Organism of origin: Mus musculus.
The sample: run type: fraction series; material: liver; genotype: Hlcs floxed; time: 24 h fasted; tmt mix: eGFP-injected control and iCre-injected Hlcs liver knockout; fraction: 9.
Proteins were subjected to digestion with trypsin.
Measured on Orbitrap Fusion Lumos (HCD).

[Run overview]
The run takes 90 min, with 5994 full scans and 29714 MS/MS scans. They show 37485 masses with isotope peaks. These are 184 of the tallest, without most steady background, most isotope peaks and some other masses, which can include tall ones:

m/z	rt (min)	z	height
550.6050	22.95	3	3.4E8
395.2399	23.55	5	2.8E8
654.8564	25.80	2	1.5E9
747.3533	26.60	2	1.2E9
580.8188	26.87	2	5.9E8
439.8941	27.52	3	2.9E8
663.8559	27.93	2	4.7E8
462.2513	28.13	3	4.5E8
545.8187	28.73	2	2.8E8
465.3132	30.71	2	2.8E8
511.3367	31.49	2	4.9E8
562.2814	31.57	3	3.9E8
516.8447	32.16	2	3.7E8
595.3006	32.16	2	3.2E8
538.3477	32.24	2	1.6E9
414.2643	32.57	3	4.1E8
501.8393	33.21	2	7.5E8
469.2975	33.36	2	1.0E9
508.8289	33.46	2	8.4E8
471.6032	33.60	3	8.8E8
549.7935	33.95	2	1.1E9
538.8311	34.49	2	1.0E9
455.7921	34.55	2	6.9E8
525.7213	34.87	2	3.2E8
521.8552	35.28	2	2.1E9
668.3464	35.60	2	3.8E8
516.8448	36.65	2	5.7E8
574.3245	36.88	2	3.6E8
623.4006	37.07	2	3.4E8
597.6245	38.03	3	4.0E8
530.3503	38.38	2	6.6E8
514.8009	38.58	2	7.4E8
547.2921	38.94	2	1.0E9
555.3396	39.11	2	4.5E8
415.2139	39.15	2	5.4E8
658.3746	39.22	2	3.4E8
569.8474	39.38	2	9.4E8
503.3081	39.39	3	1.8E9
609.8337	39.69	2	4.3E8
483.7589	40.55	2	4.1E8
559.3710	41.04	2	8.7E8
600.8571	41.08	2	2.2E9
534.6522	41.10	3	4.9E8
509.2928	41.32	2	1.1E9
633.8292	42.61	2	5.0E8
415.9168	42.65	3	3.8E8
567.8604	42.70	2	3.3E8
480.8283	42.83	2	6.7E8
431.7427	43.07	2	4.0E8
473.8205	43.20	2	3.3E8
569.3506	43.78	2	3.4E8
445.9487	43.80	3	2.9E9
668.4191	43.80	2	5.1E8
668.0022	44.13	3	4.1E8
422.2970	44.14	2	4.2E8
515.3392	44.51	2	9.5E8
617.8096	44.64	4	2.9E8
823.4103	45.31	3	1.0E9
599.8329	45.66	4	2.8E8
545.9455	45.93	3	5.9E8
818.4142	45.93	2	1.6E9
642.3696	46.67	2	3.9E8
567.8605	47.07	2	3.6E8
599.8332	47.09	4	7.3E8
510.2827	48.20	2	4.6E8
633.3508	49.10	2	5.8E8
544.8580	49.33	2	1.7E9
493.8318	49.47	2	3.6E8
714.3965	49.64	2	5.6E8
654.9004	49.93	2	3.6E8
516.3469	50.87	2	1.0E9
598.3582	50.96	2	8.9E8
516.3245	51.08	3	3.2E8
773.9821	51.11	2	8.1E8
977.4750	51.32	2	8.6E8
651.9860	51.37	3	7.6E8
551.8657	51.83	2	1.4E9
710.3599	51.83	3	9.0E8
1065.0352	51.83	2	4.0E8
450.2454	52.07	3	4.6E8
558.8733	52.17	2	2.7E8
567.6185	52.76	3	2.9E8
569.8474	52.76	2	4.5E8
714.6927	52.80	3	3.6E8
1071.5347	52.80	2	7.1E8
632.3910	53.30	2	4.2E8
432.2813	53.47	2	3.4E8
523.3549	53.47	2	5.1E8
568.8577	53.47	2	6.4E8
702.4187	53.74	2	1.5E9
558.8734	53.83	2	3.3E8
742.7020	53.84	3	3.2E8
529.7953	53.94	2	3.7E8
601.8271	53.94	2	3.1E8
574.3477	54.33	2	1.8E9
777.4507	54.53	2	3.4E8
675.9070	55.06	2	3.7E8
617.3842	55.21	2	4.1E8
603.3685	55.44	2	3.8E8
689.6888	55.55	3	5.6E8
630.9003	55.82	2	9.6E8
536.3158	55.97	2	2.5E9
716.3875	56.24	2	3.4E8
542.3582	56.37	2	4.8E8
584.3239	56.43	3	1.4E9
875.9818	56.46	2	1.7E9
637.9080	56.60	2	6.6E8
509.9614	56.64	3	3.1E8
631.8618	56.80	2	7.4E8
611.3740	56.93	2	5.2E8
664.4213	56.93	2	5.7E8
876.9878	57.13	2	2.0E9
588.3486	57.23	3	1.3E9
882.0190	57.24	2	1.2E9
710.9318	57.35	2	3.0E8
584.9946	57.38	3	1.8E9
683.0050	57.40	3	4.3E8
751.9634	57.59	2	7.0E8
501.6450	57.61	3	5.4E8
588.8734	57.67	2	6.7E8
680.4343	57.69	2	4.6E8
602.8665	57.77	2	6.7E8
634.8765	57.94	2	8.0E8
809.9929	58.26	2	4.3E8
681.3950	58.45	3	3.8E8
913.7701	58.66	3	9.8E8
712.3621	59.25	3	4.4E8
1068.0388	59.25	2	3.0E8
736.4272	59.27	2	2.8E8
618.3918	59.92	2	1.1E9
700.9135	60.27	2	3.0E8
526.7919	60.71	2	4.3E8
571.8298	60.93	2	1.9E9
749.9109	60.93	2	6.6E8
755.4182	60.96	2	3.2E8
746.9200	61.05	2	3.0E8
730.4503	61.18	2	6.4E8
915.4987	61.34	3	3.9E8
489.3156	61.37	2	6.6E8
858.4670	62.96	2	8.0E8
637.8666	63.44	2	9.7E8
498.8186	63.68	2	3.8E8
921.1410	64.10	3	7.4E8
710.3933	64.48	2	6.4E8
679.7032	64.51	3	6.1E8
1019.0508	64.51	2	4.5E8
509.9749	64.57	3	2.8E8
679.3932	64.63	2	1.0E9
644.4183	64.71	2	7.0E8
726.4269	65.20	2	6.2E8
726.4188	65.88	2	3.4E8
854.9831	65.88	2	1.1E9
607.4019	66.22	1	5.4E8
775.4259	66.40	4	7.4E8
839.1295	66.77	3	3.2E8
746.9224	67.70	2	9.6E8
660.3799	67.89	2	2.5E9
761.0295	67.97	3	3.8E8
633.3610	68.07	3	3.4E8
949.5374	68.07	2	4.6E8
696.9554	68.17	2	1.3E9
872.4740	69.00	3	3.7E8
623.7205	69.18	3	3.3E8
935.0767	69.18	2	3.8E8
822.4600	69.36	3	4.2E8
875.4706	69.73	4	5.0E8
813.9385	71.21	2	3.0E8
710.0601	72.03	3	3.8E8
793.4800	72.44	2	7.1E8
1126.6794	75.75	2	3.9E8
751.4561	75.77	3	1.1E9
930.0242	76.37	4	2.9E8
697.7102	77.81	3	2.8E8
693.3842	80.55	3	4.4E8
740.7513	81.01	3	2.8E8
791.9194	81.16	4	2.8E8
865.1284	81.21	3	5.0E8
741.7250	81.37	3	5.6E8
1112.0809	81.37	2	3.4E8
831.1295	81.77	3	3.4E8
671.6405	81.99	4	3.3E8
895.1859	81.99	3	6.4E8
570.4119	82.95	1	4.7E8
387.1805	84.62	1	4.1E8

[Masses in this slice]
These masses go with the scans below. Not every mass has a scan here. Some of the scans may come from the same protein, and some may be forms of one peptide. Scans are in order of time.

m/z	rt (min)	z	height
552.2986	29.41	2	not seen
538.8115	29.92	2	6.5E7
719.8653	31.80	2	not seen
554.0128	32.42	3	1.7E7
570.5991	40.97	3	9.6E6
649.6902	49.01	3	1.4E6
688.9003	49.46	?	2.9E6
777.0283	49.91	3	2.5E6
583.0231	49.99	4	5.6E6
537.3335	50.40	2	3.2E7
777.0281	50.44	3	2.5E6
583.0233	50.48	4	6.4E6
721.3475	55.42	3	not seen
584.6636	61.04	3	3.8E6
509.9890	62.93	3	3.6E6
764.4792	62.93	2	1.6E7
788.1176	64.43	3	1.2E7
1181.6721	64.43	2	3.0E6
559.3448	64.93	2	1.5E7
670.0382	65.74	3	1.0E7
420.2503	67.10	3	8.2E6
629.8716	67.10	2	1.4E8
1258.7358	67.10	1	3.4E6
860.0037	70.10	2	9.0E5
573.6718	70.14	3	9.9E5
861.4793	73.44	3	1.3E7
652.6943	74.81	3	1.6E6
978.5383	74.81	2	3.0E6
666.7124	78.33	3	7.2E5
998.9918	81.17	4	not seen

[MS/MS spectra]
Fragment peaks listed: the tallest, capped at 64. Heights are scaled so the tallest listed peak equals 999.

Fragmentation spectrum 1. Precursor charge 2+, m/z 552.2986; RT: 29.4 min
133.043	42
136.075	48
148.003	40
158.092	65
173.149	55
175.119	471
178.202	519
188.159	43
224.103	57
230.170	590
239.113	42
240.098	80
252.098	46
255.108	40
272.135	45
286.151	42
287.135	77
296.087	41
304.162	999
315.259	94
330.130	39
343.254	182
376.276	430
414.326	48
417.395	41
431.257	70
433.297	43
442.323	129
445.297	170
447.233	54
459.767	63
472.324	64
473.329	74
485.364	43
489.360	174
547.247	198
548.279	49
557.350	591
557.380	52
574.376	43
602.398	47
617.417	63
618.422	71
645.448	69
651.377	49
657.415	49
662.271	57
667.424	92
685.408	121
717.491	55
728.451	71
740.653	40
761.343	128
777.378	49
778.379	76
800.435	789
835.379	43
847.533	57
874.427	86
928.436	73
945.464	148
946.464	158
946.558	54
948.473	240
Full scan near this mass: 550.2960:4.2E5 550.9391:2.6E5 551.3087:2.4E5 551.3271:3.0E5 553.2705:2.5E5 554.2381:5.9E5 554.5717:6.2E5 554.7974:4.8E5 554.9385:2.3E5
Possible peptides: {"[TMT6plex]-LVDQDER": "secure"}
Source protein: Complement factor I (Cfi, Q61129)
Peaks accounted for: {"158.092": "y1-NH3", "175.119": "y1", "230.170": "cleaved tag", "286.151": "y2-H2O", "287.135": "y2-NH3", "304.162": "y2", "315.259": "a1", "343.254": "b1", "414.326": "a2", "442.323": "b2", "547.247": "y4", "557.350": "b3", "657.415": "a4", "662.271": "y5", "685.408": "b4", "761.343": "y6", "800.435": "b5"}

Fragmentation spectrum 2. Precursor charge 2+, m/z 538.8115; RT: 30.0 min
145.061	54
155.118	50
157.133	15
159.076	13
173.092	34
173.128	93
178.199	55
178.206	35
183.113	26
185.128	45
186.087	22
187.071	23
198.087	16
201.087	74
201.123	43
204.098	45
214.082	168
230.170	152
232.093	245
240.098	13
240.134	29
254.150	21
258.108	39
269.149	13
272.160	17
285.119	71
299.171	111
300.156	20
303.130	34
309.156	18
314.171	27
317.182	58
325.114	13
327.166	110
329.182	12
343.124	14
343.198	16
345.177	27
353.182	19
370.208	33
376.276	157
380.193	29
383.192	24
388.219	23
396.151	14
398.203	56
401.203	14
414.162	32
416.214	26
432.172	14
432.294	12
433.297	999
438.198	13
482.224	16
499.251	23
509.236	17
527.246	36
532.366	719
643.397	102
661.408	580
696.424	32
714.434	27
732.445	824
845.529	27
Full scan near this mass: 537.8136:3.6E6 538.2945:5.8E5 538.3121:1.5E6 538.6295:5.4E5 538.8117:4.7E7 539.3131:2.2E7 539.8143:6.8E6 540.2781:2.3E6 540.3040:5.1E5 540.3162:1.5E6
Possible peptides: {"SGSIAEVGK[TMT6plex]": "secure"}
Source protein: Glycogen debranching enzyme (Agl, F8VPN4)
Peaks accounted for: {"145.061": "b2", "157.133": "internal IA-CO", "173.092": "internal AE-CO", "173.128": "internal SI-CO", "183.113": "internal SI-H2O", "185.128": "internal IA", "201.087": "internal AE", "201.123": "internal SI", "204.098": "a3", "214.082": "b3-H2O", "230.170": "cleaved tag", "232.093": "b3", "254.150": "internal SIA-H2O", "272.160": "internal SIA", "300.156": "internal AEV", "314.171": "internal IAE", "317.182": "a4", "327.166": "b4-H2O", "329.182": "internal GSIA", "345.177": "b4", "376.276": "y1", "388.219": "a5", "398.203": "b5-H2O", "401.203": "internal SIAE", "416.214": "b5", "433.297": "y2", "527.246": "b6-H2O", "532.366": "y3", "643.397": "y4-H2O", "661.408": "y4", "714.434": "y5-H2O", "732.445": "y5", "845.529": "y6"}

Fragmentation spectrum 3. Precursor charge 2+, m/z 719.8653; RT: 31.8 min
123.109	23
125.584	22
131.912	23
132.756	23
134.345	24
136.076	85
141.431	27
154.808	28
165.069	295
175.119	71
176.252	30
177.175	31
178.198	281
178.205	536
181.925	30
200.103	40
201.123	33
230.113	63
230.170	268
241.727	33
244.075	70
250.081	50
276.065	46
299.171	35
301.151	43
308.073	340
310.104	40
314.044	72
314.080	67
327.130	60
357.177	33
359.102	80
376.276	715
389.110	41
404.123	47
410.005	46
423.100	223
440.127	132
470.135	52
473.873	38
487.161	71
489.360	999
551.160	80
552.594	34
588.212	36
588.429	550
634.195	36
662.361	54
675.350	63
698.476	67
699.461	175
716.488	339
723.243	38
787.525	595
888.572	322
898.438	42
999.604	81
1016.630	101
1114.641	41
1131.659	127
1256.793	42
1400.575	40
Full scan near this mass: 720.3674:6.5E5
Possible peptides: {"M[Oxidation]C[Carbamidomethyl]DQTAQVLK[TMT6plex]": "secure"}
Source protein: E3 ubiquitin-protein ligase RNF213 (Rnf213, E9Q555)
Peaks accounted for: {"200.103": "internal AQ", "230.113": "internal QT", "230.170": "cleaved tag", "244.075": "b2-CH4SO", "276.065": "internal C[Carbamidomethyl]D", "299.171": "internal AQV", "301.151": "internal QTA", "308.073": "b2", "359.102": "b3-CH4SO", "376.276": "y1", "404.123": "internal C[Carbamidomethyl]DQ", "423.100": "b3", "487.161": "b4-CH4SO", "489.360": "y2", "551.160": "b4", "588.212": "b5-CH4SO", "588.429": "y3", "634.195": "b5-H2O", "698.476": "y4-H2O", "699.461": "y4-NH3", "716.488": "y4", "723.243": "b6", "787.525": "y5", "888.572": "y6", "999.604": "y7-NH3", "1016.630": "y7", "1114.641": "y8-NH3", "1131.659": "y8"}

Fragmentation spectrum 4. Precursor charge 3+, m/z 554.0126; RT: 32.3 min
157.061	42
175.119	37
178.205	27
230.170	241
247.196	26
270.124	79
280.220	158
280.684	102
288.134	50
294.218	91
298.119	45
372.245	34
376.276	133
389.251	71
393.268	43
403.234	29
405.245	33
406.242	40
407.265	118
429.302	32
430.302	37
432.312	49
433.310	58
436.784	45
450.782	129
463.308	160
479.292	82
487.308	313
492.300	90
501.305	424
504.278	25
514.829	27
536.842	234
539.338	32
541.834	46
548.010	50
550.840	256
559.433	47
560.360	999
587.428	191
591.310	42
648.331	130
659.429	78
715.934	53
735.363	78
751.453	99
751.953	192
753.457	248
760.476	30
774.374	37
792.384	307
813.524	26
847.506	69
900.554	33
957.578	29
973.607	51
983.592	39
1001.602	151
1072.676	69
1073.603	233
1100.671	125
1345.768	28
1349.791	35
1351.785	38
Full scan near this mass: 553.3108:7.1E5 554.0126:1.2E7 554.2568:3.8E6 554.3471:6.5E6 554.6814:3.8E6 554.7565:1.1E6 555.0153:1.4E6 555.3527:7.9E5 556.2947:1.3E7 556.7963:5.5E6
Possible peptides: {"[TMT6plex]-K[TMT6plex]PESTVPSK[TMT6plex]": "secure"}
Source protein: Intracellular hyaluronan-binding protein 4 (Habp4, Q9JKS5)
Peaks accounted for: {"230.170": "cleaved tag", "280.684": "y3(2+)", "294.218": "b1(2+)", "376.276": "y1", "407.265": "b3(2+)", "450.782": "b4(2+)", "463.308": "y2", "492.300": "b5-H2O(2+)", "501.305": "b5(2+)", "541.834": "b6-H2O(2+)", "548.010": "p-H2O(3+)", "550.840": "b6(2+)", "559.433": "a1", "560.360": "y3", "587.428": "b1", "659.429": "y4", "760.476": "y5", "813.524": "b3", "847.506": "y6", "900.554": "b4", "973.607": "a5", "983.592": "b5-H2O", "1001.602": "b5", "1072.676": "a6", "1073.603": "y8", "1100.671": "b6"}

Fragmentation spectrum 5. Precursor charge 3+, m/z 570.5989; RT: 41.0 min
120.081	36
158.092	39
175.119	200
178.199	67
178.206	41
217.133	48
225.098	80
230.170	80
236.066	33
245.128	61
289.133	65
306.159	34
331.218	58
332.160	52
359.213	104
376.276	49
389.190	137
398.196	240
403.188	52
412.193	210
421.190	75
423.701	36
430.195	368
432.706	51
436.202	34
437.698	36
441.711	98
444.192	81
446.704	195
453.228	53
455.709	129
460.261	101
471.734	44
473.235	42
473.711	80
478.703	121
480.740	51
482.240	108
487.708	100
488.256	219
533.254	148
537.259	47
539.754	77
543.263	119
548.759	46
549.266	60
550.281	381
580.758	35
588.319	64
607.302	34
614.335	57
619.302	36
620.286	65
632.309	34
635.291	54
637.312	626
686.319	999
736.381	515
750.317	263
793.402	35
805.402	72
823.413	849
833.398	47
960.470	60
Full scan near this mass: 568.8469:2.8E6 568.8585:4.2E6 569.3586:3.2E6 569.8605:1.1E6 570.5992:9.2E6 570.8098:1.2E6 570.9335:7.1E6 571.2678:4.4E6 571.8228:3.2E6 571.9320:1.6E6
Possible peptides: {"[TMT6plex]-EEM[Oxidation]DHSVSPFMR": "secure"}
Source protein: Sulfotransferase 1 family member D1 (Sult1d1, Q3UZZ6)
Peaks accounted for: {"120.081": "F immonium", "158.092": "y1-NH3", "175.119": "y1", "217.133": "internal PF-CO", "225.098": "internal HS", "230.170": "cleaved tag", "245.128": "internal PF", "289.133": "y2-NH3", "306.159": "y2", "331.218": "a1", "332.160": "internal SPF", "359.213": "b1", "436.202": "y3-NH3", "444.192": "b5(2+)", "453.228": "y3", "460.261": "a2", "471.734": "y8-H2O(2+)", "478.703": "b6-H2O(2+)", "480.740": "y8(2+)", "487.708": "b6(2+)", "488.256": "b2", "533.254": "y4-NH3", "549.266": "p-CH4SO(3+)", "550.281": "y4", "580.758": "b8(2+)", "619.302": "y5-H2O", "620.286": "y5-NH3", "635.291": "b3", "637.312": "y5", "686.319": "b4-CH4SO", "736.381": "y6", "750.317": "b4", "805.402": "y7-H2O", "823.413": "y7", "960.470": "y8"}

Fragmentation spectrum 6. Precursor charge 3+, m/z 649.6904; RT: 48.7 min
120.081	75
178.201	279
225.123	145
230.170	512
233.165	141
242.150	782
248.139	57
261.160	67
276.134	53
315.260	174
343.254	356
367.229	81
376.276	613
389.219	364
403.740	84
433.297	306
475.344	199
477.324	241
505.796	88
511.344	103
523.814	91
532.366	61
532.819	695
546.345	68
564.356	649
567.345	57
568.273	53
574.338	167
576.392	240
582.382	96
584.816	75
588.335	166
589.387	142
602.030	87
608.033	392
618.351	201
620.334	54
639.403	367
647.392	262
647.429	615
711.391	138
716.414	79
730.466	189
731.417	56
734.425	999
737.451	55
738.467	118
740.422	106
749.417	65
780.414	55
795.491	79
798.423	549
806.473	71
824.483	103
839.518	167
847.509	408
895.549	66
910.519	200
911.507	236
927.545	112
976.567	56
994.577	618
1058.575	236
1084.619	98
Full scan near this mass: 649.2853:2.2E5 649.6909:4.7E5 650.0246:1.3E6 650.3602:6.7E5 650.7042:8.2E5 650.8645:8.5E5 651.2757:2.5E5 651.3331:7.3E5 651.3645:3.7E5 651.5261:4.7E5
Possible peptides: {"[TMT6plex]-HLSLGSVQM[Oxidation]C[Carbamidomethyl]GVGK[TMT6plex]": "probable"}
Source protein: Glycogen debranching enzyme (Agl, F8VPN4)
Peaks accounted for: {"230.170": "cleaved tag", "367.229": "b1", "376.276": "y1", "403.740": "b6-H2O(2+)", "433.297": "y2", "532.366": "y3", "567.345": "b3", "589.387": "y4", "737.451": "b5", "749.417": "y5", "806.473": "b6-H2O", "824.483": "b6"}

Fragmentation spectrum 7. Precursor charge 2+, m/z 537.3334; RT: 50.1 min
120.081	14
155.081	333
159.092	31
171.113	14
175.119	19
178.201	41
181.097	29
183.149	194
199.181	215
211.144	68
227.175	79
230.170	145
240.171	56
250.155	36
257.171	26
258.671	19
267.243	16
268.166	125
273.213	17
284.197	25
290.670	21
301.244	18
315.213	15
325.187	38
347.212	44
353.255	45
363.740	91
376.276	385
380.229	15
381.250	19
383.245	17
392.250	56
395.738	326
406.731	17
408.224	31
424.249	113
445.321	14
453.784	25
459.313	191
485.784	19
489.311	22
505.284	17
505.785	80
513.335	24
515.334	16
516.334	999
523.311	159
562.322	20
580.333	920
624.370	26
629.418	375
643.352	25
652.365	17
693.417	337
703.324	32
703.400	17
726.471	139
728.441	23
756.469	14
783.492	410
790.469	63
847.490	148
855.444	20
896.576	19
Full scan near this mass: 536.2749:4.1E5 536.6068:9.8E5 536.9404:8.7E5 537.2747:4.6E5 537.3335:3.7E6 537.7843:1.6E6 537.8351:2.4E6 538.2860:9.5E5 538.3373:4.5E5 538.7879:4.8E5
Possible peptides: {"LLGPLGM[Oxidation]K[TMT6plex]": "secure"}
Source protein: Glycogen debranching enzyme (Agl, F8VPN4)
Peaks accounted for: {"155.081": "internal GP", "171.113": "internal LG", "183.149": "internal PL-CO", "199.181": "a2", "211.144": "internal PL", "227.175": "b2", "230.170": "cleaved tag", "268.166": "internal LGP", "284.197": "b3", "315.213": "y4-CH4SO(2+)", "325.187": "internal GPLG", "347.212": "y4(2+)", "353.255": "a4", "363.740": "y5-CH4SO(2+)", "376.276": "y1", "381.250": "b4", "392.250": "y6-CH4SO(2+)", "395.738": "y5(2+)", "424.249": "y6(2+)", "459.313": "y2-CH4SO", "516.334": "y3-CH4SO", "523.311": "y2", "562.322": "y3-H2O", "580.333": "y3", "629.418": "y4-CH4SO", "693.417": "y4", "726.471": "y5-CH4SO", "783.492": "y6-CH4SO", "790.469": "y5", "847.490": "y6", "896.576": "y7-CH4SO"}

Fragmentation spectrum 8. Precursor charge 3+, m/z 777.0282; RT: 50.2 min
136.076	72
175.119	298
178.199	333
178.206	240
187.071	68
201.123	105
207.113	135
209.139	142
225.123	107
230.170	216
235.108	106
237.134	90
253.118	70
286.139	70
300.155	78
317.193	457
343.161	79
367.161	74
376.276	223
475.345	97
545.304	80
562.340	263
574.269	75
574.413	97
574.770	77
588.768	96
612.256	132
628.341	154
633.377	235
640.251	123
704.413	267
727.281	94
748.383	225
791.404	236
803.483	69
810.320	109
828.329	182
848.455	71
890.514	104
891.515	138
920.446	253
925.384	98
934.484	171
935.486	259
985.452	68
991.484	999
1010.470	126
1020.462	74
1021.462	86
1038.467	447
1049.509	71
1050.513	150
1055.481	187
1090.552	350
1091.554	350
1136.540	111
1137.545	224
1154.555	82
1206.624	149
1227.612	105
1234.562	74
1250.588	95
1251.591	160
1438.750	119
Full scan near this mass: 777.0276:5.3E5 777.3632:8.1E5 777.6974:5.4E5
Possible peptides: {"LDNC[Carbamidomethyl]HSTPLHVAEYM[Oxidation]LDAAR": "secure"}
Source protein: Glycogen debranching enzyme (Agl, F8VPN4)
Peaks accounted for: {"136.076": "Y immonium", "175.119": "y1", "201.123": "a2", "286.139": "internal STP", "300.155": "internal VAE", "317.193": "y3", "343.161": "b3", "545.304": "y5", "612.256": "a5", "628.341": "y6-CH4SO", "640.251": "b5", "727.281": "b6", "791.404": "y7-CH4SO", "810.320": "b7-H2O", "828.329": "b7", "920.446": "y8-CH4SO", "925.384": "b8", "985.452": "y17-NH3(2+)", "991.484": "y9-CH4SO", "1010.470": "a9", "1020.462": "b9-H2O", "1021.462": "b9-H2O iso1", "1038.467": "b9", "1055.481": "y9", "1090.552": "y10-CH4SO", "1091.554": "y10-CH4SO iso1", "1136.540": "y10-H2O", "1154.555": "y10", "1227.612": "y11-CH4SO"}

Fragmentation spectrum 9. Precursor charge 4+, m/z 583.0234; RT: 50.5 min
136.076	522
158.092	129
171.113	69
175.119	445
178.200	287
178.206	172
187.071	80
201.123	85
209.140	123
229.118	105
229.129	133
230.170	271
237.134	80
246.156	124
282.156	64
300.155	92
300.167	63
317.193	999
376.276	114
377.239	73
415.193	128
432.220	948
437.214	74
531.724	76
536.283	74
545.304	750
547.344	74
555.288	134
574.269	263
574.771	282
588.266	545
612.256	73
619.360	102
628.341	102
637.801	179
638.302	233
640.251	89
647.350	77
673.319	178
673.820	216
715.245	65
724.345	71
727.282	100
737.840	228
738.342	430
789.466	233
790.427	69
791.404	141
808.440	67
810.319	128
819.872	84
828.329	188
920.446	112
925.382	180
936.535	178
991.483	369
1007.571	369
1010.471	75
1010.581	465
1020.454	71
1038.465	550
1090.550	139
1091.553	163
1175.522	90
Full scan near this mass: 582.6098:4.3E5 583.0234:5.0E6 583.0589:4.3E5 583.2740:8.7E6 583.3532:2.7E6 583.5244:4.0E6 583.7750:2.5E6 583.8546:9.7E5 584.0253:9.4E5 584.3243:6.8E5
The same neutral mass as scan 8, in a different charge state and at about the same time. The peaks in common include scan 8's b5, b6, b7, b8, b9, y1, y3 and y5.
Possible peptides: {"LDNC[Carbamidomethyl]HSTPLHVAEYM[Oxidation]LDAAR": "secure"}
Source protein: Glycogen debranching enzyme (Agl, F8VPN4)
Peaks accounted for: {"136.076": "Y immonium", "158.092": "y1-NH3", "171.113": "internal VA", "175.119": "y1", "187.071": "internal DA", "201.123": "a2", "209.140": "internal HV-CO", "229.118": "b2", "229.129": "y2-NH3", "237.134": "internal HV", "246.156": "y2", "300.155": "internal VAE", "300.167": "y3-NH3", "317.193": "y3", "415.193": "y4-NH3", "432.220": "y4", "437.214": "internal HVAE", "545.304": "y5", "588.266": "b10(2+)", "612.256": "a5", "628.341": "y6-CH4SO", "637.801": "b11(2+)", "638.302": "b11(2+) iso1", "640.251": "b5", "647.350": "internal PLHVAE", "673.319": "b12(2+)", "673.820": "b12(2+) iso1", "727.282": "b6", "737.840": "b13(2+)", "791.404": "y7-CH4SO", "810.319": "b7-H2O", "828.329": "b7", "920.446": "y8-CH4SO", "925.382": "b8", "991.483": "y9-CH4SO", "1010.471": "a9", "1020.454": "b9-H2O", "1038.465": "b9", "1090.550": "y10-CH4SO", "1091.553": "y10-CH4SO iso1", "1175.522": "b10"}

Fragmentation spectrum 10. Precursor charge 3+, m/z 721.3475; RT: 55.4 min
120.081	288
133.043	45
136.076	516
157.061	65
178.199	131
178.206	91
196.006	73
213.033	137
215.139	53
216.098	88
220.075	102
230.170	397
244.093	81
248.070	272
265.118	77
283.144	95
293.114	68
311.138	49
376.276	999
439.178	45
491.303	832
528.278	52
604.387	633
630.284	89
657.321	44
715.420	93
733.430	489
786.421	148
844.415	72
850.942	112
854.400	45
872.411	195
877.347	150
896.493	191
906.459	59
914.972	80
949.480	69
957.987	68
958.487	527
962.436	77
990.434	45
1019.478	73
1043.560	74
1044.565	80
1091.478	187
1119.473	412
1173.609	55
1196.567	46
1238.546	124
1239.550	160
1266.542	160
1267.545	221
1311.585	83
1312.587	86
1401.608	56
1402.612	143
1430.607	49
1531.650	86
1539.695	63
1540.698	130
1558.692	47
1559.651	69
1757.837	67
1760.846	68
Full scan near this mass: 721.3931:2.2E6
Possible peptides: {"SC[Carbamidomethyl]SQEERIEFYELDK[TMT6plex]": "secure"}
Source protein: Phosphomannomutase 2 (Pmm2, Q9Z2M7)
Peaks accounted for: {"120.081": "F immonium", "133.043": "C(cam) immonium", "136.076": "Y immonium", "216.098": "internal SQ", "220.075": "a2", "230.170": "cleaved tag", "248.070": "b2", "265.118": "internal YE-CO", "283.144": "internal FY-CO", "293.114": "internal YE", "311.138": "internal FY", "376.276": "y1", "439.178": "b7(2+)", "491.303": "y2", "528.278": "internal EERI", "604.387": "y3", "715.420": "y4-H2O", "733.430": "y4", "877.347": "b7", "896.493": "y5", "949.480": "y13-NH3(2+)", "957.987": "y13(2+)", "962.436": "a8", "990.434": "b8", "1043.560": "y6", "1044.565": "y6 iso1", "1091.478": "a9", "1119.473": "b9", "1238.546": "a10", "1239.550": "a10 iso1", "1266.542": "b10", "1267.545": "b10 iso1"}

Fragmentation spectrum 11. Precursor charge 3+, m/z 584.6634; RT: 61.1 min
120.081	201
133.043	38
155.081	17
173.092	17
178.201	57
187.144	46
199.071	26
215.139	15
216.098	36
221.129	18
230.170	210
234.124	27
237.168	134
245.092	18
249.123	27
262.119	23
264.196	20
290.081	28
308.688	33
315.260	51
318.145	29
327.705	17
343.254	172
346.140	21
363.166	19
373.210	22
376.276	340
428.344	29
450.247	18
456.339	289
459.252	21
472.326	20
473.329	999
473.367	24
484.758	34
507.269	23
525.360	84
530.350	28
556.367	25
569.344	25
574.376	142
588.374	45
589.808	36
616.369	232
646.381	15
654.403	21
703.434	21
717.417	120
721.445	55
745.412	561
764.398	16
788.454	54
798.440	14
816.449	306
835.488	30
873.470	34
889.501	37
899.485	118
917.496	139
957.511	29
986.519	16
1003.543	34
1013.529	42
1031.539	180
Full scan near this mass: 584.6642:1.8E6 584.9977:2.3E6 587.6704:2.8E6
Possible peptides: {"[TMT6plex]-LIC[Carbamidomethyl]EATNFTPK[TMT6plex]": "secure"}
Source protein: Immunoglobulin heavy constant mu (Ighm, P01872)
Peaks accounted for: {"120.081": "F immonium", "133.043": "C(cam) immonium", "155.081": "internal AT-H2O", "173.092": "internal AT", "216.098": "internal TN", "221.129": "internal FT-CO", "230.170": "cleaved tag", "234.124": "internal NF-CO", "237.168": "y2(2+)", "249.123": "internal FT", "262.119": "internal NF", "290.081": "internal C[Carbamidomethyl]E", "315.260": "a1", "343.254": "b1", "363.166": "internal TNF", "376.276": "y1", "428.344": "a2", "456.339": "b2", "473.329": "y2", "556.367": "y3-H2O", "574.376": "y3", "588.374": "a3", "616.369": "b3", "703.434": "y4-H2O", "717.417": "a4", "721.445": "y4", "745.412": "b4", "788.454": "a5", "798.440": "b5-H2O", "816.449": "b5", "835.488": "y5", "889.501": "a6", "899.485": "b6-H2O", "917.496": "b6", "1003.543": "a7", "1013.529": "b7-H2O", "1031.539": "b7"}

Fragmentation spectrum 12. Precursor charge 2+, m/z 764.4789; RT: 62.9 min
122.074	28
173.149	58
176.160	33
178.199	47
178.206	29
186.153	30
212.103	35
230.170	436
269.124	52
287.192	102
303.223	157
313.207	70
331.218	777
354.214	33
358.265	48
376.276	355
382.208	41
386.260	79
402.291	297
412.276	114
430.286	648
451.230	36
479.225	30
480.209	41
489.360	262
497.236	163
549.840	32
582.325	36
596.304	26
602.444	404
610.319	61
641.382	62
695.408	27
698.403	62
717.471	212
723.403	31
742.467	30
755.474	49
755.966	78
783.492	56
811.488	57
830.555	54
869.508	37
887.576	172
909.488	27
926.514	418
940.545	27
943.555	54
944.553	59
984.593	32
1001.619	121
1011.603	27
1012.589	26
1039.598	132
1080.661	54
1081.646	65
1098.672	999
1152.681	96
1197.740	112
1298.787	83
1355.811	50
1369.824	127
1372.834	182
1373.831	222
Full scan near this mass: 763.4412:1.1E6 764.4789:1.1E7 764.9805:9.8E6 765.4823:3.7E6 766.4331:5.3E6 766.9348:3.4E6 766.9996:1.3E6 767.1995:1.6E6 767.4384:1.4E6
Possible peptides: {"[TMT6plex]-TVPNGLDILK[TMT6plex]": "secure"}
Source protein: Glycogen debranching enzyme (Agl, F8VPN4)
Peaks accounted for: {"212.103": "internal PN", "230.170": "cleaved tag", "269.124": "internal PNG", "303.223": "a1", "331.218": "b1", "358.265": "y1-H2O", "376.276": "y1", "382.208": "internal PNGL", "402.291": "a2", "412.276": "b2-H2O", "430.286": "b2", "489.360": "y2", "497.236": "internal PNGLD", "549.840": "y8(2+)", "602.444": "y3", "610.319": "internal PNGLDI", "641.382": "b4", "698.403": "b5", "717.471": "y4", "755.474": "p-H2O(2+)", "755.966": "p-NH3(2+)", "783.492": "a6", "811.488": "b6", "830.555": "y5", "887.576": "y6", "909.488": "b7-NH3", "926.514": "b7", "984.593": "y7-NH3", "1001.619": "y7", "1011.603": "a8", "1039.598": "b8", "1080.661": "y8-H2O", "1081.646": "y8-NH3", "1098.672": "y8", "1152.681": "b9", "1197.740": "y9"}

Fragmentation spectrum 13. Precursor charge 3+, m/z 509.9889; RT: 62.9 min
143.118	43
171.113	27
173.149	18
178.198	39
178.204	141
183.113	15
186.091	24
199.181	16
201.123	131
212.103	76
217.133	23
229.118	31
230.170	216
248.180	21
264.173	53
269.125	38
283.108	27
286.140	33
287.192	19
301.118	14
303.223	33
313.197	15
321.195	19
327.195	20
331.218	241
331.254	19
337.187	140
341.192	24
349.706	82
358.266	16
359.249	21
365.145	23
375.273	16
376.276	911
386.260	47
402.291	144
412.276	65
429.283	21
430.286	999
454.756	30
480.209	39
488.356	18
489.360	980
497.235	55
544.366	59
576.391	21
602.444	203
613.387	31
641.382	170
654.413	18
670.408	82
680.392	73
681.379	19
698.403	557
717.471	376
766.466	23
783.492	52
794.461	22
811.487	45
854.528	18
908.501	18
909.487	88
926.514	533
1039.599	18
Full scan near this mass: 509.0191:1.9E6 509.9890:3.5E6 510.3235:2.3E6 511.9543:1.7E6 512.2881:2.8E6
The same neutral mass as scan 12, at another charge and at about the same time. Recurring here: that scan's b5, b6, b7, b8, y1, y2, y3 and y4.
Possible peptides: {"[TMT6plex]-TVPNGLDILK[TMT6plex]": "secure"}
Source protein: Glycogen debranching enzyme (Agl, F8VPN4)
Peaks accounted for: {"143.118": "internal GL-CO", "171.113": "internal GL", "201.123": "internal LD-CO", "212.103": "internal PN", "229.118": "internal LD", "230.170": "cleaved tag", "269.125": "internal PNG", "286.140": "internal GLD", "303.223": "a1", "331.218": "b1", "358.266": "y1-H2O", "359.249": "y1-NH3", "376.276": "y1", "402.291": "a2", "412.276": "b2-H2O", "430.286": "b2", "489.360": "y2", "497.235": "internal PNGLD", "602.444": "y3", "613.387": "a4", "641.382": "b4", "670.408": "a5", "680.392": "b5-H2O", "681.379": "b5-NH3", "698.403": "b5", "717.471": "y4", "783.492": "a6", "794.461": "b6-NH3", "811.487": "b6", "908.501": "b7-H2O", "909.487": "b7-NH3", "926.514": "b7", "1039.599": "b8"}

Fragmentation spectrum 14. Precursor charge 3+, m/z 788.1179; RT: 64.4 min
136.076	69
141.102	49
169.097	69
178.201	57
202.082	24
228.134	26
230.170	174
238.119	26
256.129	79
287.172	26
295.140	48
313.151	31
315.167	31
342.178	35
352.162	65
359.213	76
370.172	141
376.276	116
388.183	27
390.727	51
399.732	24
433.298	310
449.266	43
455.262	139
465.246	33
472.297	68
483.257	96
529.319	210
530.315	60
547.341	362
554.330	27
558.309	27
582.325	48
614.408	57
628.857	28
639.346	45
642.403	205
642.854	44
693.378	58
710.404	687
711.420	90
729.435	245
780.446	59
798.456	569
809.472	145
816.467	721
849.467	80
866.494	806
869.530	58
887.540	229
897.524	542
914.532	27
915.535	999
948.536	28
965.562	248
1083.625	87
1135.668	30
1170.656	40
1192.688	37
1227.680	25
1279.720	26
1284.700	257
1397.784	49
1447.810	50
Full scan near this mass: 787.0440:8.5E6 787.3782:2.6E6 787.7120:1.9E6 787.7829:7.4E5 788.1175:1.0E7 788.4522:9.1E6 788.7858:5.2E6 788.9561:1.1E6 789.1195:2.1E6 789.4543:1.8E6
Possible peptides: {"[TMT6plex]-ELGLSSVPASGGLVGVYNGK[TMT6plex]": "secure"}
Source protein: Prenylcysteine oxidase 1 (Pcyox1, Q9CQF9)
Peaks accounted for: {"136.076": "Y immonium", "141.102": "internal PA-CO", "169.097": "internal PA", "202.082": "internal SGG", "228.134": "internal GGL", "230.170": "cleaved tag", "238.119": "internal PAS-H2O", "256.129": "internal PAS", "313.151": "internal PASG", "315.167": "internal SGGL", "359.213": "b1", "370.172": "internal PASGG", "376.276": "y1", "433.298": "y2", "472.297": "b2", "483.257": "internal PASGGL", "529.319": "b3", "530.315": "y3-NH3", "547.341": "y3", "614.408": "a4", "642.403": "b4", "693.378": "y4-NH3", "710.404": "y4", "711.420": "b5-H2O", "729.435": "b5", "798.456": "b6-H2O", "809.472": "y5", "816.467": "b6", "849.467": "y6-NH3", "866.494": "y6", "887.540": "a7", "897.524": "b7-H2O", "915.535": "b7", "948.536": "y7-NH3", "965.562": "y7", "1083.625": "b9", "1135.668": "y9", "1170.656": "b10", "1192.688": "y10", "1227.680": "b11", "1279.720": "y11", "1284.700": "b12", "1397.784": "b13", "1447.810": "y13"}

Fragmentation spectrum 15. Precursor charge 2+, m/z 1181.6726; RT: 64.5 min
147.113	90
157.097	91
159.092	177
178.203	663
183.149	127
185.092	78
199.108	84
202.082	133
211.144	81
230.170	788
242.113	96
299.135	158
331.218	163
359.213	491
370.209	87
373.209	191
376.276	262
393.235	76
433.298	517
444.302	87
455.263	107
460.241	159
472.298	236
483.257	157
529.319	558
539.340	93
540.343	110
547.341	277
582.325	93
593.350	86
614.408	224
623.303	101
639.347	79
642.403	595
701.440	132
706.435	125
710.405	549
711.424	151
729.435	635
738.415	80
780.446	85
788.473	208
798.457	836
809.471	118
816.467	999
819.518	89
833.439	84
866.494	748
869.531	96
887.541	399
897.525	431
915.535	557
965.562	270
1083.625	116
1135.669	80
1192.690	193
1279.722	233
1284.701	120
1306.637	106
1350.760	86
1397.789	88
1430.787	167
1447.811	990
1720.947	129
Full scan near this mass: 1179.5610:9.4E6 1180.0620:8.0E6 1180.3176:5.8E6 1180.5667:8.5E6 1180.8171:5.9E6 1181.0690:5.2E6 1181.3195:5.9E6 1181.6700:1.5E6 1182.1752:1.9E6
Same neutral mass as scan 14, at another charge and at about the same time. The peaks in common include that scan's y4, y5, y6, y7, y9, y10, y11 and y13.
Possible peptides: {"[TMT6plex]-ELGLSSVPASGGLVGVYNGK[TMT6plex]": "secure"}
Source protein: Prenylcysteine oxidase 1 (Pcyox1, Q9CQF9)
Peaks accounted for: {"157.097": "internal VG", "202.082": "internal SGG", "230.170": "cleaved tag", "331.218": "a1", "359.213": "b1", "376.276": "y1", "433.298": "y2", "444.302": "a2", "472.298": "b2", "483.257": "internal PASGGL", "529.319": "b3", "547.341": "y3", "614.408": "a4", "642.403": "b4", "701.440": "a5", "710.405": "y4", "711.424": "b5-H2O", "729.435": "b5", "788.473": "a6", "798.457": "b6-H2O", "809.471": "y5", "816.467": "b6", "866.494": "y6", "887.541": "a7", "897.525": "b7-H2O", "915.535": "b7", "965.562": "y7", "1083.625": "b9", "1135.669": "y9", "1192.690": "y10", "1279.722": "y11", "1284.701": "b12", "1350.760": "y12", "1397.789": "b13", "1430.787": "y13-NH3", "1447.811": "y13", "1720.947": "y16"}

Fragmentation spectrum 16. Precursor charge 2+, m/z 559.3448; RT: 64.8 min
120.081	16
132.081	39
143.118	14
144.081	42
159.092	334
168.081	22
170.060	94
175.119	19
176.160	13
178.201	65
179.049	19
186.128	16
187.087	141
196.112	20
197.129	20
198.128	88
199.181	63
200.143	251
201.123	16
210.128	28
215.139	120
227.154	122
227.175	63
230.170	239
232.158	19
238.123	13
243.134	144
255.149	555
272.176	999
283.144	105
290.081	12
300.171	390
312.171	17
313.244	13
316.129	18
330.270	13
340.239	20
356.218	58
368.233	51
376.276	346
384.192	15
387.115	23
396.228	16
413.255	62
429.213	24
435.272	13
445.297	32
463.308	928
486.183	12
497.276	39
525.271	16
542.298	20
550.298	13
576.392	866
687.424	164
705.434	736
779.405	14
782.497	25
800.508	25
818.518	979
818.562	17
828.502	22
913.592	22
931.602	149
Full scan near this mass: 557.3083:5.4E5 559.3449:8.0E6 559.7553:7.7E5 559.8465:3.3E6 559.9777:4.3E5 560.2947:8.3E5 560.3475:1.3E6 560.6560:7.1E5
Possible peptides: {"WLLELSK[TMT6plex]": "secure"}
Source protein: Glycogen debranching enzyme (Agl, F8VPN4)
Peaks accounted for: {"159.092": "W immonium", "199.181": "internal LL-CO", "201.123": "internal LS", "215.139": "internal LE-CO", "227.175": "internal LL", "230.170": "cleaved tag", "243.134": "internal LE", "272.176": "a2", "300.171": "b2", "356.218": "internal LLE", "376.276": "y1", "413.255": "b3", "445.297": "y2-H2O", "463.308": "y2", "542.298": "b4", "576.392": "y3", "687.424": "y4-H2O", "705.434": "y4", "800.508": "y5-H2O", "818.518": "y5", "913.592": "y6-H2O", "931.602": "y6"}

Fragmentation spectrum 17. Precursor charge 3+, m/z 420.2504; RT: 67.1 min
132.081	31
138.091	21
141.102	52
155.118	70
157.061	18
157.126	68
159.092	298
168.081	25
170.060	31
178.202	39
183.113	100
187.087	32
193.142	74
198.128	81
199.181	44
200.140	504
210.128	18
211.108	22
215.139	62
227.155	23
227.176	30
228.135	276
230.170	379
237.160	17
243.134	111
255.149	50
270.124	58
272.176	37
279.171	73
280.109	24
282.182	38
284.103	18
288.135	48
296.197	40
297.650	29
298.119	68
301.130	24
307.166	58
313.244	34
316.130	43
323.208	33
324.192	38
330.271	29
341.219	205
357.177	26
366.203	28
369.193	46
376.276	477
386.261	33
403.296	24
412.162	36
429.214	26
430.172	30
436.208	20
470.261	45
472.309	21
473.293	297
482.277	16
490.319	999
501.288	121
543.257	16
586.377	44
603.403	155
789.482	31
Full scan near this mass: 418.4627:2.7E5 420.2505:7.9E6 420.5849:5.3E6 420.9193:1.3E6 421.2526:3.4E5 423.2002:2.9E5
Possible peptides: {"NLIEWLNK[TMT6plex]": "secure"}
Source protein: Carboxymethylenebutenolidase homolog (Cmbl, Q8R1G2)
Peaks accounted for: {"159.092": "W immonium", "199.181": "internal LI-CO", "200.140": "a2", "211.108": "b2-NH3", "215.139": "internal IE-CO", "227.176": "internal LI", "228.135": "b2", "230.170": "cleaved tag", "243.134": "internal IE", "288.135": "internal EW-CO", "298.119": "internal EW-H2O", "316.130": "internal EW", "323.208": "b3-H2O", "324.192": "b3-NH3", "341.219": "b3", "376.276": "y1", "429.214": "internal IEW", "470.261": "b4", "472.309": "y2-H2O", "473.293": "y2-NH3", "490.319": "y2", "543.257": "internal EWLN", "586.377": "y3-NH3", "603.403": "y3", "789.482": "y4"}

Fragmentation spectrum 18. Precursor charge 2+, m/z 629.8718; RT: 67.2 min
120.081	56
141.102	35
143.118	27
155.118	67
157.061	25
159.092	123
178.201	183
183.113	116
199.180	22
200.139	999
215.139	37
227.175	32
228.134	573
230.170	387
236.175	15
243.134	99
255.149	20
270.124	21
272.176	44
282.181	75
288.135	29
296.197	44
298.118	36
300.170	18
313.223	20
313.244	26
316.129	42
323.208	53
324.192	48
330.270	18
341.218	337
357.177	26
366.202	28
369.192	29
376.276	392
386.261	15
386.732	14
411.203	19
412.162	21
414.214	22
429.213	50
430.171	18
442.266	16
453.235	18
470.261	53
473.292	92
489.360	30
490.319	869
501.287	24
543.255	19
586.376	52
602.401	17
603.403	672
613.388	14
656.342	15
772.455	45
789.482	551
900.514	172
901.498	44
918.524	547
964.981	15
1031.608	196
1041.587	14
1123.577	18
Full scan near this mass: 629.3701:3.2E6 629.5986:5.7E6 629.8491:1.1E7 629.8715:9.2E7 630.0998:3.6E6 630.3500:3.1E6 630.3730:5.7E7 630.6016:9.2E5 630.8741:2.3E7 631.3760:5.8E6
Same neutral mass as scan 17, in a different charge state and at about the same time. The peaks in common include that scan's b2, b3, b4, y1, y2, y3 and y4.
Possible peptides: {"NLIEWLNK[TMT6plex]": "secure"}
Source protein: Carboxymethylenebutenolidase homolog (Cmbl, Q8R1G2)
Peaks accounted for: {"159.092": "W immonium", "199.180": "internal LI-CO", "200.139": "a2", "215.139": "internal IE-CO", "227.175": "internal LI", "228.134": "b2", "230.170": "cleaved tag", "243.134": "internal IE", "272.176": "internal WL-CO", "288.135": "internal EW-CO", "298.118": "internal EW-H2O", "300.170": "internal WL", "313.223": "a3", "316.129": "internal EW", "323.208": "b3-H2O", "324.192": "b3-NH3", "341.218": "b3", "376.276": "y1", "386.732": "y4-NH3(2+)", "411.203": "internal IEW-H2O", "414.214": "internal WLN", "429.213": "internal IEW", "442.266": "a4", "453.235": "b4-NH3", "470.261": "b4", "473.292": "y2-NH3", "490.319": "y2", "543.255": "internal EWLN", "586.376": "y3-NH3", "603.403": "y3", "656.342": "b5", "772.455": "y4-NH3", "789.482": "y4", "900.514": "y5-H2O", "901.498": "y5-NH3", "918.524": "y5", "1031.608": "y6"}

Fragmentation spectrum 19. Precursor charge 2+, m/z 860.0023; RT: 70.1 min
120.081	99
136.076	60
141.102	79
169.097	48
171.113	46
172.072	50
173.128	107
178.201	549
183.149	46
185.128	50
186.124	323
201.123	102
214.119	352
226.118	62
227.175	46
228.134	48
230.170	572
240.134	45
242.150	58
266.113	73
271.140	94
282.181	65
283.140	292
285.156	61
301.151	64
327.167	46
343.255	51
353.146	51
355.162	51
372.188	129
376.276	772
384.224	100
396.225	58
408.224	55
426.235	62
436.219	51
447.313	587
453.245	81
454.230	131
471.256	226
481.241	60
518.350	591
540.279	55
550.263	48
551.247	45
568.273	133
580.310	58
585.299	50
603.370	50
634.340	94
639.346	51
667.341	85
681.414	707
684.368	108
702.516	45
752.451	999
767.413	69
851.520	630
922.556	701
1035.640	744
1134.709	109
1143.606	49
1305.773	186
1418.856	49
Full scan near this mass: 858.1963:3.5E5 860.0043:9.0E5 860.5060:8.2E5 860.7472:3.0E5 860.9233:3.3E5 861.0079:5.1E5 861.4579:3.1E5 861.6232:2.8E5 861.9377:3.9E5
Possible peptides: {"NVSLGNVLAVAYAAK[TMT6plex]": "secure"}
Source protein: Dipeptidyl peptidase 3 (Dpp3, Q99KK7)
Peaks accounted for: {"136.076": "Y immonium", "171.113": "internal LG", "172.072": "internal GN", "173.128": "internal SL-CO", "185.128": "internal LA", "186.124": "a2", "201.123": "internal SL", "214.119": "b2", "230.170": "cleaved tag", "242.150": "internal AVA", "271.140": "internal GNV", "283.140": "b3-H2O", "285.156": "internal LGN", "301.151": "b3", "372.188": "internal SLGN", "376.276": "y1", "384.224": "internal LGNV", "396.225": "b4-H2O", "447.313": "y2", "453.245": "b5-H2O", "454.230": "b5-NH3", "471.256": "b5", "518.350": "y3", "568.273": "b6-NH3", "585.299": "b6", "667.341": "b7-NH3", "681.414": "y4", "684.368": "b7", "752.451": "y5", "851.520": "y6", "922.556": "y7", "1035.640": "y8", "1134.709": "y9", "1305.773": "y11", "1418.856": "y12"}

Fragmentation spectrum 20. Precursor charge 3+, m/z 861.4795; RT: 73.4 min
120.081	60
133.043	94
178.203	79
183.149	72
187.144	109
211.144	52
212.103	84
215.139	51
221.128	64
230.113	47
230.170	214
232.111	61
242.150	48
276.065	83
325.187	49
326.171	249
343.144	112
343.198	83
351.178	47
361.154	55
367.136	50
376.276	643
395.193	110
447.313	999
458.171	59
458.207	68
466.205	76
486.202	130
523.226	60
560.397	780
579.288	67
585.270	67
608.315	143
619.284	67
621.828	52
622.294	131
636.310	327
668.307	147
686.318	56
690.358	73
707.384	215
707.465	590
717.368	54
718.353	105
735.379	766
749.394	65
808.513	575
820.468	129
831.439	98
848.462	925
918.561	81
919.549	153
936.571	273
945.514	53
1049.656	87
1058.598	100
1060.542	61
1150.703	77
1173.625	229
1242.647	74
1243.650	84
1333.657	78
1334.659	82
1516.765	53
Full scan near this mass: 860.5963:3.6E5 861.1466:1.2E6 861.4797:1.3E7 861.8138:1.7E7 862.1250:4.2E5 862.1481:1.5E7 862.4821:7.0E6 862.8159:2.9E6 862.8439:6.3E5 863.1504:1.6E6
Possible peptides: {"IGVDNHVLPLDC[Carbamidomethyl]VTLQTFLAK[TMT6plex]": "secure"}
Source protein: Glycogen debranching enzyme (Agl, F8VPN4)
Peaks accounted for: {"120.081": "F immonium", "133.043": "C(cam) immonium", "183.149": "internal LP-CO", "187.144": "internal TL-CO", "211.144": "internal LP", "212.103": "internal QT-H2O", "215.139": "internal TL", "230.113": "internal QT", "230.170": "cleaved tag", "242.150": "internal LQ", "276.065": "internal DC[Carbamidomethyl]", "325.187": "internal TLQ-H2O", "326.171": "internal PLD", "343.144": "internal C[Carbamidomethyl]VT-H2O", "343.198": "internal TLQ", "351.178": "internal NHV", "361.154": "internal C[Carbamidomethyl]VT", "367.136": "internal DNH", "376.276": "y1", "447.313": "y2", "466.205": "internal VDNH", "486.202": "internal PLDC[Carbamidomethyl]", "560.397": "y3", "585.270": "internal PLDC[Carbamidomethyl]V", "608.315": "a6", "619.284": "b6-NH3", "636.310": "b6", "686.318": "internal PLDC[Carbamidomethyl]VT", "707.384": "a7", "707.465": "y4", "717.368": "b7-H2O", "718.353": "b7-NH3", "735.379": "b7", "808.513": "y5", "820.468": "a8", "831.439": "b8-NH3", "848.462": "b8", "918.561": "y6-H2O", "919.549": "y6-NH3", "936.571": "y6", "945.514": "b9", "1049.656": "y7", "1058.598": "b10", "1150.703": "y8", "1173.625": "b11", "1333.657": "b12", "1334.659": "b12 iso1"}

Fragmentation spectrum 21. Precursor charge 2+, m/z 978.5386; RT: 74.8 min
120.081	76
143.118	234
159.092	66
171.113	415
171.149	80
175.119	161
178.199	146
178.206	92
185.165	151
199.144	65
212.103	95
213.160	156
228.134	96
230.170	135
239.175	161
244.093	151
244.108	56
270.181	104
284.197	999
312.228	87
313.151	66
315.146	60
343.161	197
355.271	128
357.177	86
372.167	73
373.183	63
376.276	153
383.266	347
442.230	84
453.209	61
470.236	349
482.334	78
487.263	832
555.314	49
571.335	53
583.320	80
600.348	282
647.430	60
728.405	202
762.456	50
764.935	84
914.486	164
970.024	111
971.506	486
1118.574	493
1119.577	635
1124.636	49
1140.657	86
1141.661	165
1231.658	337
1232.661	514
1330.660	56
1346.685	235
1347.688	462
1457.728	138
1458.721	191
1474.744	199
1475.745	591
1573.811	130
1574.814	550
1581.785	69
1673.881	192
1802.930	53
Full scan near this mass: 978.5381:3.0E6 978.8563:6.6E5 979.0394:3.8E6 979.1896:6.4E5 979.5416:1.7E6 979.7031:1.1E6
Possible peptides: {"AVIVVQDIFGWQLPNTR": "secure"}
Source protein: Carboxymethylenebutenolidase homolog (Cmbl, Q8R1G2)
Peaks accounted for: {"120.081": "F immonium", "143.118": "a2", "159.092": "W immonium", "171.113": "b2", "171.149": "internal VV-CO", "175.119": "y1", "185.165": "internal VI-CO", "199.144": "internal VV", "212.103": "internal PN", "213.160": "internal VI", "228.134": "internal VQ", "244.093": "internal QD", "244.108": "internal GW", "284.197": "b3", "312.228": "internal VIV", "313.151": "internal PNT", "315.146": "internal WQ", "343.161": "internal VQD", "355.271": "a4", "357.177": "internal QDI", "372.167": "internal GWQ", "373.183": "y3-NH3", "383.266": "b4", "442.230": "internal VVQD", "470.236": "y4-NH3", "482.334": "b5", "487.263": "y4", "583.320": "y5-NH3", "600.348": "y5", "728.405": "y6", "914.486": "y7", "970.024": "p-NH3(2+)", "971.506": "y8", "1118.574": "y9", "1119.577": "y9 iso1", "1231.658": "y10", "1346.685": "y11", "1457.728": "y12-NH3", "1458.721": "y12-NH3 iso1", "1474.744": "y12", "1573.811": "y13"}

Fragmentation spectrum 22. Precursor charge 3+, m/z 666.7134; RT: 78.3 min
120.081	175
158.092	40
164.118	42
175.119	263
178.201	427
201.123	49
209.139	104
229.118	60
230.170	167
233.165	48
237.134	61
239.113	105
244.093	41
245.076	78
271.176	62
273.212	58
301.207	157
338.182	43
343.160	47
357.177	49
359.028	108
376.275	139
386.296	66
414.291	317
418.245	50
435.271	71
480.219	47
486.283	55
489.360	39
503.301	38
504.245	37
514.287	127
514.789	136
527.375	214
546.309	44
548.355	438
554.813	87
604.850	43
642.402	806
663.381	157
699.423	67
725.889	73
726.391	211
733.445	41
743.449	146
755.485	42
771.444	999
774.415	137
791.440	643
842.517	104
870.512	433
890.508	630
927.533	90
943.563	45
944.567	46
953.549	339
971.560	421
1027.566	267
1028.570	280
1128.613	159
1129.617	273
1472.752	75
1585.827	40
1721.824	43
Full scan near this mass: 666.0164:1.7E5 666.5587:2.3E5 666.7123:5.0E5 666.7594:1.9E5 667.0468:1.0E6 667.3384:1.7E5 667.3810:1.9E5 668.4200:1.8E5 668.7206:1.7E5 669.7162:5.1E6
Possible peptides: {"[TMT6plex]-AILDEVTHVQDLFLR": "secure"}
Source protein: E3 ubiquitin-protein ligase RNF213 (Rnf213, E9Q555)
Peaks accounted for: {"120.081": "F immonium", "158.092": "y1-NH3", "175.119": "y1", "201.123": "internal VT", "209.139": "internal HV-CO", "229.118": "internal LD", "230.170": "cleaved tag", "237.134": "internal HV", "239.113": "internal TH", "244.093": "internal QD", "245.076": "internal DE", "271.176": "y2-NH3", "273.212": "a1", "301.207": "b1", "338.182": "internal VTH", "343.160": "internal VQD", "357.177": "internal QDL", "386.296": "a2", "414.291": "b2", "418.245": "y3-NH3", "435.271": "y3", "480.219": "internal HVQD", "504.245": "internal QDLF", "514.287": "y8(2+)", "514.789": "y8(2+) iso1", "527.375": "b3", "548.355": "y4", "554.813": "b8(2+)", "642.402": "b4", "663.381": "y5", "725.889": "b11(2+)", "743.449": "a5", "771.444": "b5", "774.415": "y6-NH3", "791.440": "y6", "842.517": "a6", "870.512": "b6", "890.508": "y7", "943.563": "a7", "944.567": "a7 iso1", "953.549": "b7-H2O", "971.560": "b7", "1027.566": "y8", "1028.570": "y8 iso1", "1128.613": "y9"}

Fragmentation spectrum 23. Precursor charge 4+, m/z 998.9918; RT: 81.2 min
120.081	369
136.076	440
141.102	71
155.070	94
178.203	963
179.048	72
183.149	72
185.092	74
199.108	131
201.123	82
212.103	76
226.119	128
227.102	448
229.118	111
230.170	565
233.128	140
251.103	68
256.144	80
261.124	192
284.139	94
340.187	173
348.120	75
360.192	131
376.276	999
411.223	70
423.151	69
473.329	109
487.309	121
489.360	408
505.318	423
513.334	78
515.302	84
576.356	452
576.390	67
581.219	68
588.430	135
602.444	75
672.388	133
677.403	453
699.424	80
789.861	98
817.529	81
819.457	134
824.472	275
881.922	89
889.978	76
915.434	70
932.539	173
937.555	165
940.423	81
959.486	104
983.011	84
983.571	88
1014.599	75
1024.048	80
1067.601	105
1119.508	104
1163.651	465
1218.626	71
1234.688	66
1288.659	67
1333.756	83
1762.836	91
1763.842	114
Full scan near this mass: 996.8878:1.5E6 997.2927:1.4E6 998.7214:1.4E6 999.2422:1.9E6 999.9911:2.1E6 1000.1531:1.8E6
Possible peptides: {"DSYGASSPWC[Carbamidomethyl]DYQLRPNFTIAMVVAPELFTAEK[TMT6plex]": "probable"}
Source protein: Glycogen debranching enzyme (Agl, F8VPN4)
Peaks accounted for: {"120.081": "F immonium", "136.076": "Y immonium", "230.170": "cleaved tag", "340.187": "internal PEL", "348.120": "b3-H2O", "376.276": "y1", "411.223": "internal APEL", "423.151": "b4", "487.309": "y2-H2O", "505.318": "y2", "576.356": "y3", "581.219": "b6", "677.403": "y4", "824.472": "y5", "937.555": "y6", "1163.651": "y8", "1234.688": "y9", "1333.756": "y10"}

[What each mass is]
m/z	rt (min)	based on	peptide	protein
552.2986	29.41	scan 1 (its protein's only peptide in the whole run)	[TMT6plex]-LVDQDER	Cfi (rests on one peptide)
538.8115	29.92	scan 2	SGSIAEVGK[TMT6plex]	Agl
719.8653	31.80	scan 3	M[Oxidation]C[Carbamidomethyl]DQTAQVLK[TMT6plex]	Rnf213
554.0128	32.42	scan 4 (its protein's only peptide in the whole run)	[TMT6plex]-K[TMT6plex]PESTVPSK[TMT6plex]	Habp4 (rests on one peptide)
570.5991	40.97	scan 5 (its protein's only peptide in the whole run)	[TMT6plex]-EEM[Oxidation]DHSVSPFMR	Sult1d1 (rests on one peptide)
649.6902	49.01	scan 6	[TMT6plex]-HLSLGSVQM[Oxidation]C[Carbamidomethyl]GVGK[TMT6plex]	Agl
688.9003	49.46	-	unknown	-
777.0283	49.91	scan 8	LDNC[Carbamidomethyl]HSTPLHVAEYM[Oxidation]LDAAR	Agl
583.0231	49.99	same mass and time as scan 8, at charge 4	LDNC[Carbamidomethyl]HSTPLHVAEYM[Oxidation]LDAAR	Agl
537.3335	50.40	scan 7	LLGPLGM[Oxidation]K[TMT6plex]	Agl
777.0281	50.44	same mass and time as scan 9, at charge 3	LDNC[Carbamidomethyl]HSTPLHVAEYM[Oxidation]LDAAR	Agl
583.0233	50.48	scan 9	LDNC[Carbamidomethyl]HSTPLHVAEYM[Oxidation]LDAAR	Agl
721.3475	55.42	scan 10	SC[Carbamidomethyl]SQEERIEFYELDK[TMT6plex]	Pmm2
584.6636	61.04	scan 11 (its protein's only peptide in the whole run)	[TMT6plex]-LIC[Carbamidomethyl]EATNFTPK[TMT6plex]	Ighm (rests on one peptide)
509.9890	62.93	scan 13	[TMT6plex]-TVPNGLDILK[TMT6plex]	Agl
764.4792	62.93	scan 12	[TMT6plex]-TVPNGLDILK[TMT6plex]	Agl
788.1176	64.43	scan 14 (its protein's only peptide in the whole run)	[TMT6plex]-ELGLSSVPASGGLVGVYNGK[TMT6plex]	Pcyox1 (rests on one peptide)
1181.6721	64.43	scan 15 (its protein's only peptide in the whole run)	[TMT6plex]-ELGLSSVPASGGLVGVYNGK[TMT6plex]	Pcyox1 (rests on one peptide)
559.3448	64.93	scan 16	WLLELSK[TMT6plex]	Agl
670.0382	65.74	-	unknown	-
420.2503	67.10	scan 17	NLIEWLNK[TMT6plex]	Cmbl
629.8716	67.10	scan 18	NLIEWLNK[TMT6plex]	Cmbl
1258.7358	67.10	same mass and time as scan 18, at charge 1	NLIEWLNK[TMT6plex]	Cmbl
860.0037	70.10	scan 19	NVSLGNVLAVAYAAK[TMT6plex]	Dpp3
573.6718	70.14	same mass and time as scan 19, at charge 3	NVSLGNVLAVAYAAK[TMT6plex]	Dpp3
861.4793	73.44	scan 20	IGVDNHVLPLDC[Carbamidomethyl]VTLQTFLAK[TMT6plex]	Agl
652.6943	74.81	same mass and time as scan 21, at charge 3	AVIVVQDIFGWQLPNTR	Cmbl
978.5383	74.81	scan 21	AVIVVQDIFGWQLPNTR	Cmbl
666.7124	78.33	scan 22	[TMT6plex]-AILDEVTHVQDLFLR	Rnf213
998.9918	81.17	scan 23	DSYGASSPWC[Carbamidomethyl]DYQLRPNFTIAMVVAPELFTAEK[TMT6plex]	Agl

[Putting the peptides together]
- Scans 2, 6, 7, 8, 9, 12, 13, 16, 20 and 23: 8 peptides of Glycogen debranching enzyme (Agl, F8VPN4). These scans cover residues 115-135, 525-544, 978-986, 1039-1052, 1167-1176, 1296-1302, 1364-1396 and 1408-1415 of its 1532 residues.
- Scans 3 and 22: 2 peptides of E3 ubiquitin-protein ligase RNF213 (Rnf213, E9Q555). These scans cover residues 2681-2695 and 4999-5008 of its 5148 residues.
- Scans 17, 18 and 21: 2 peptides of Carboxymethylenebutenolidase homolog (Cmbl, Q8R1G2). These scans cover residues 44-60 and 236-243 of its 245 residues.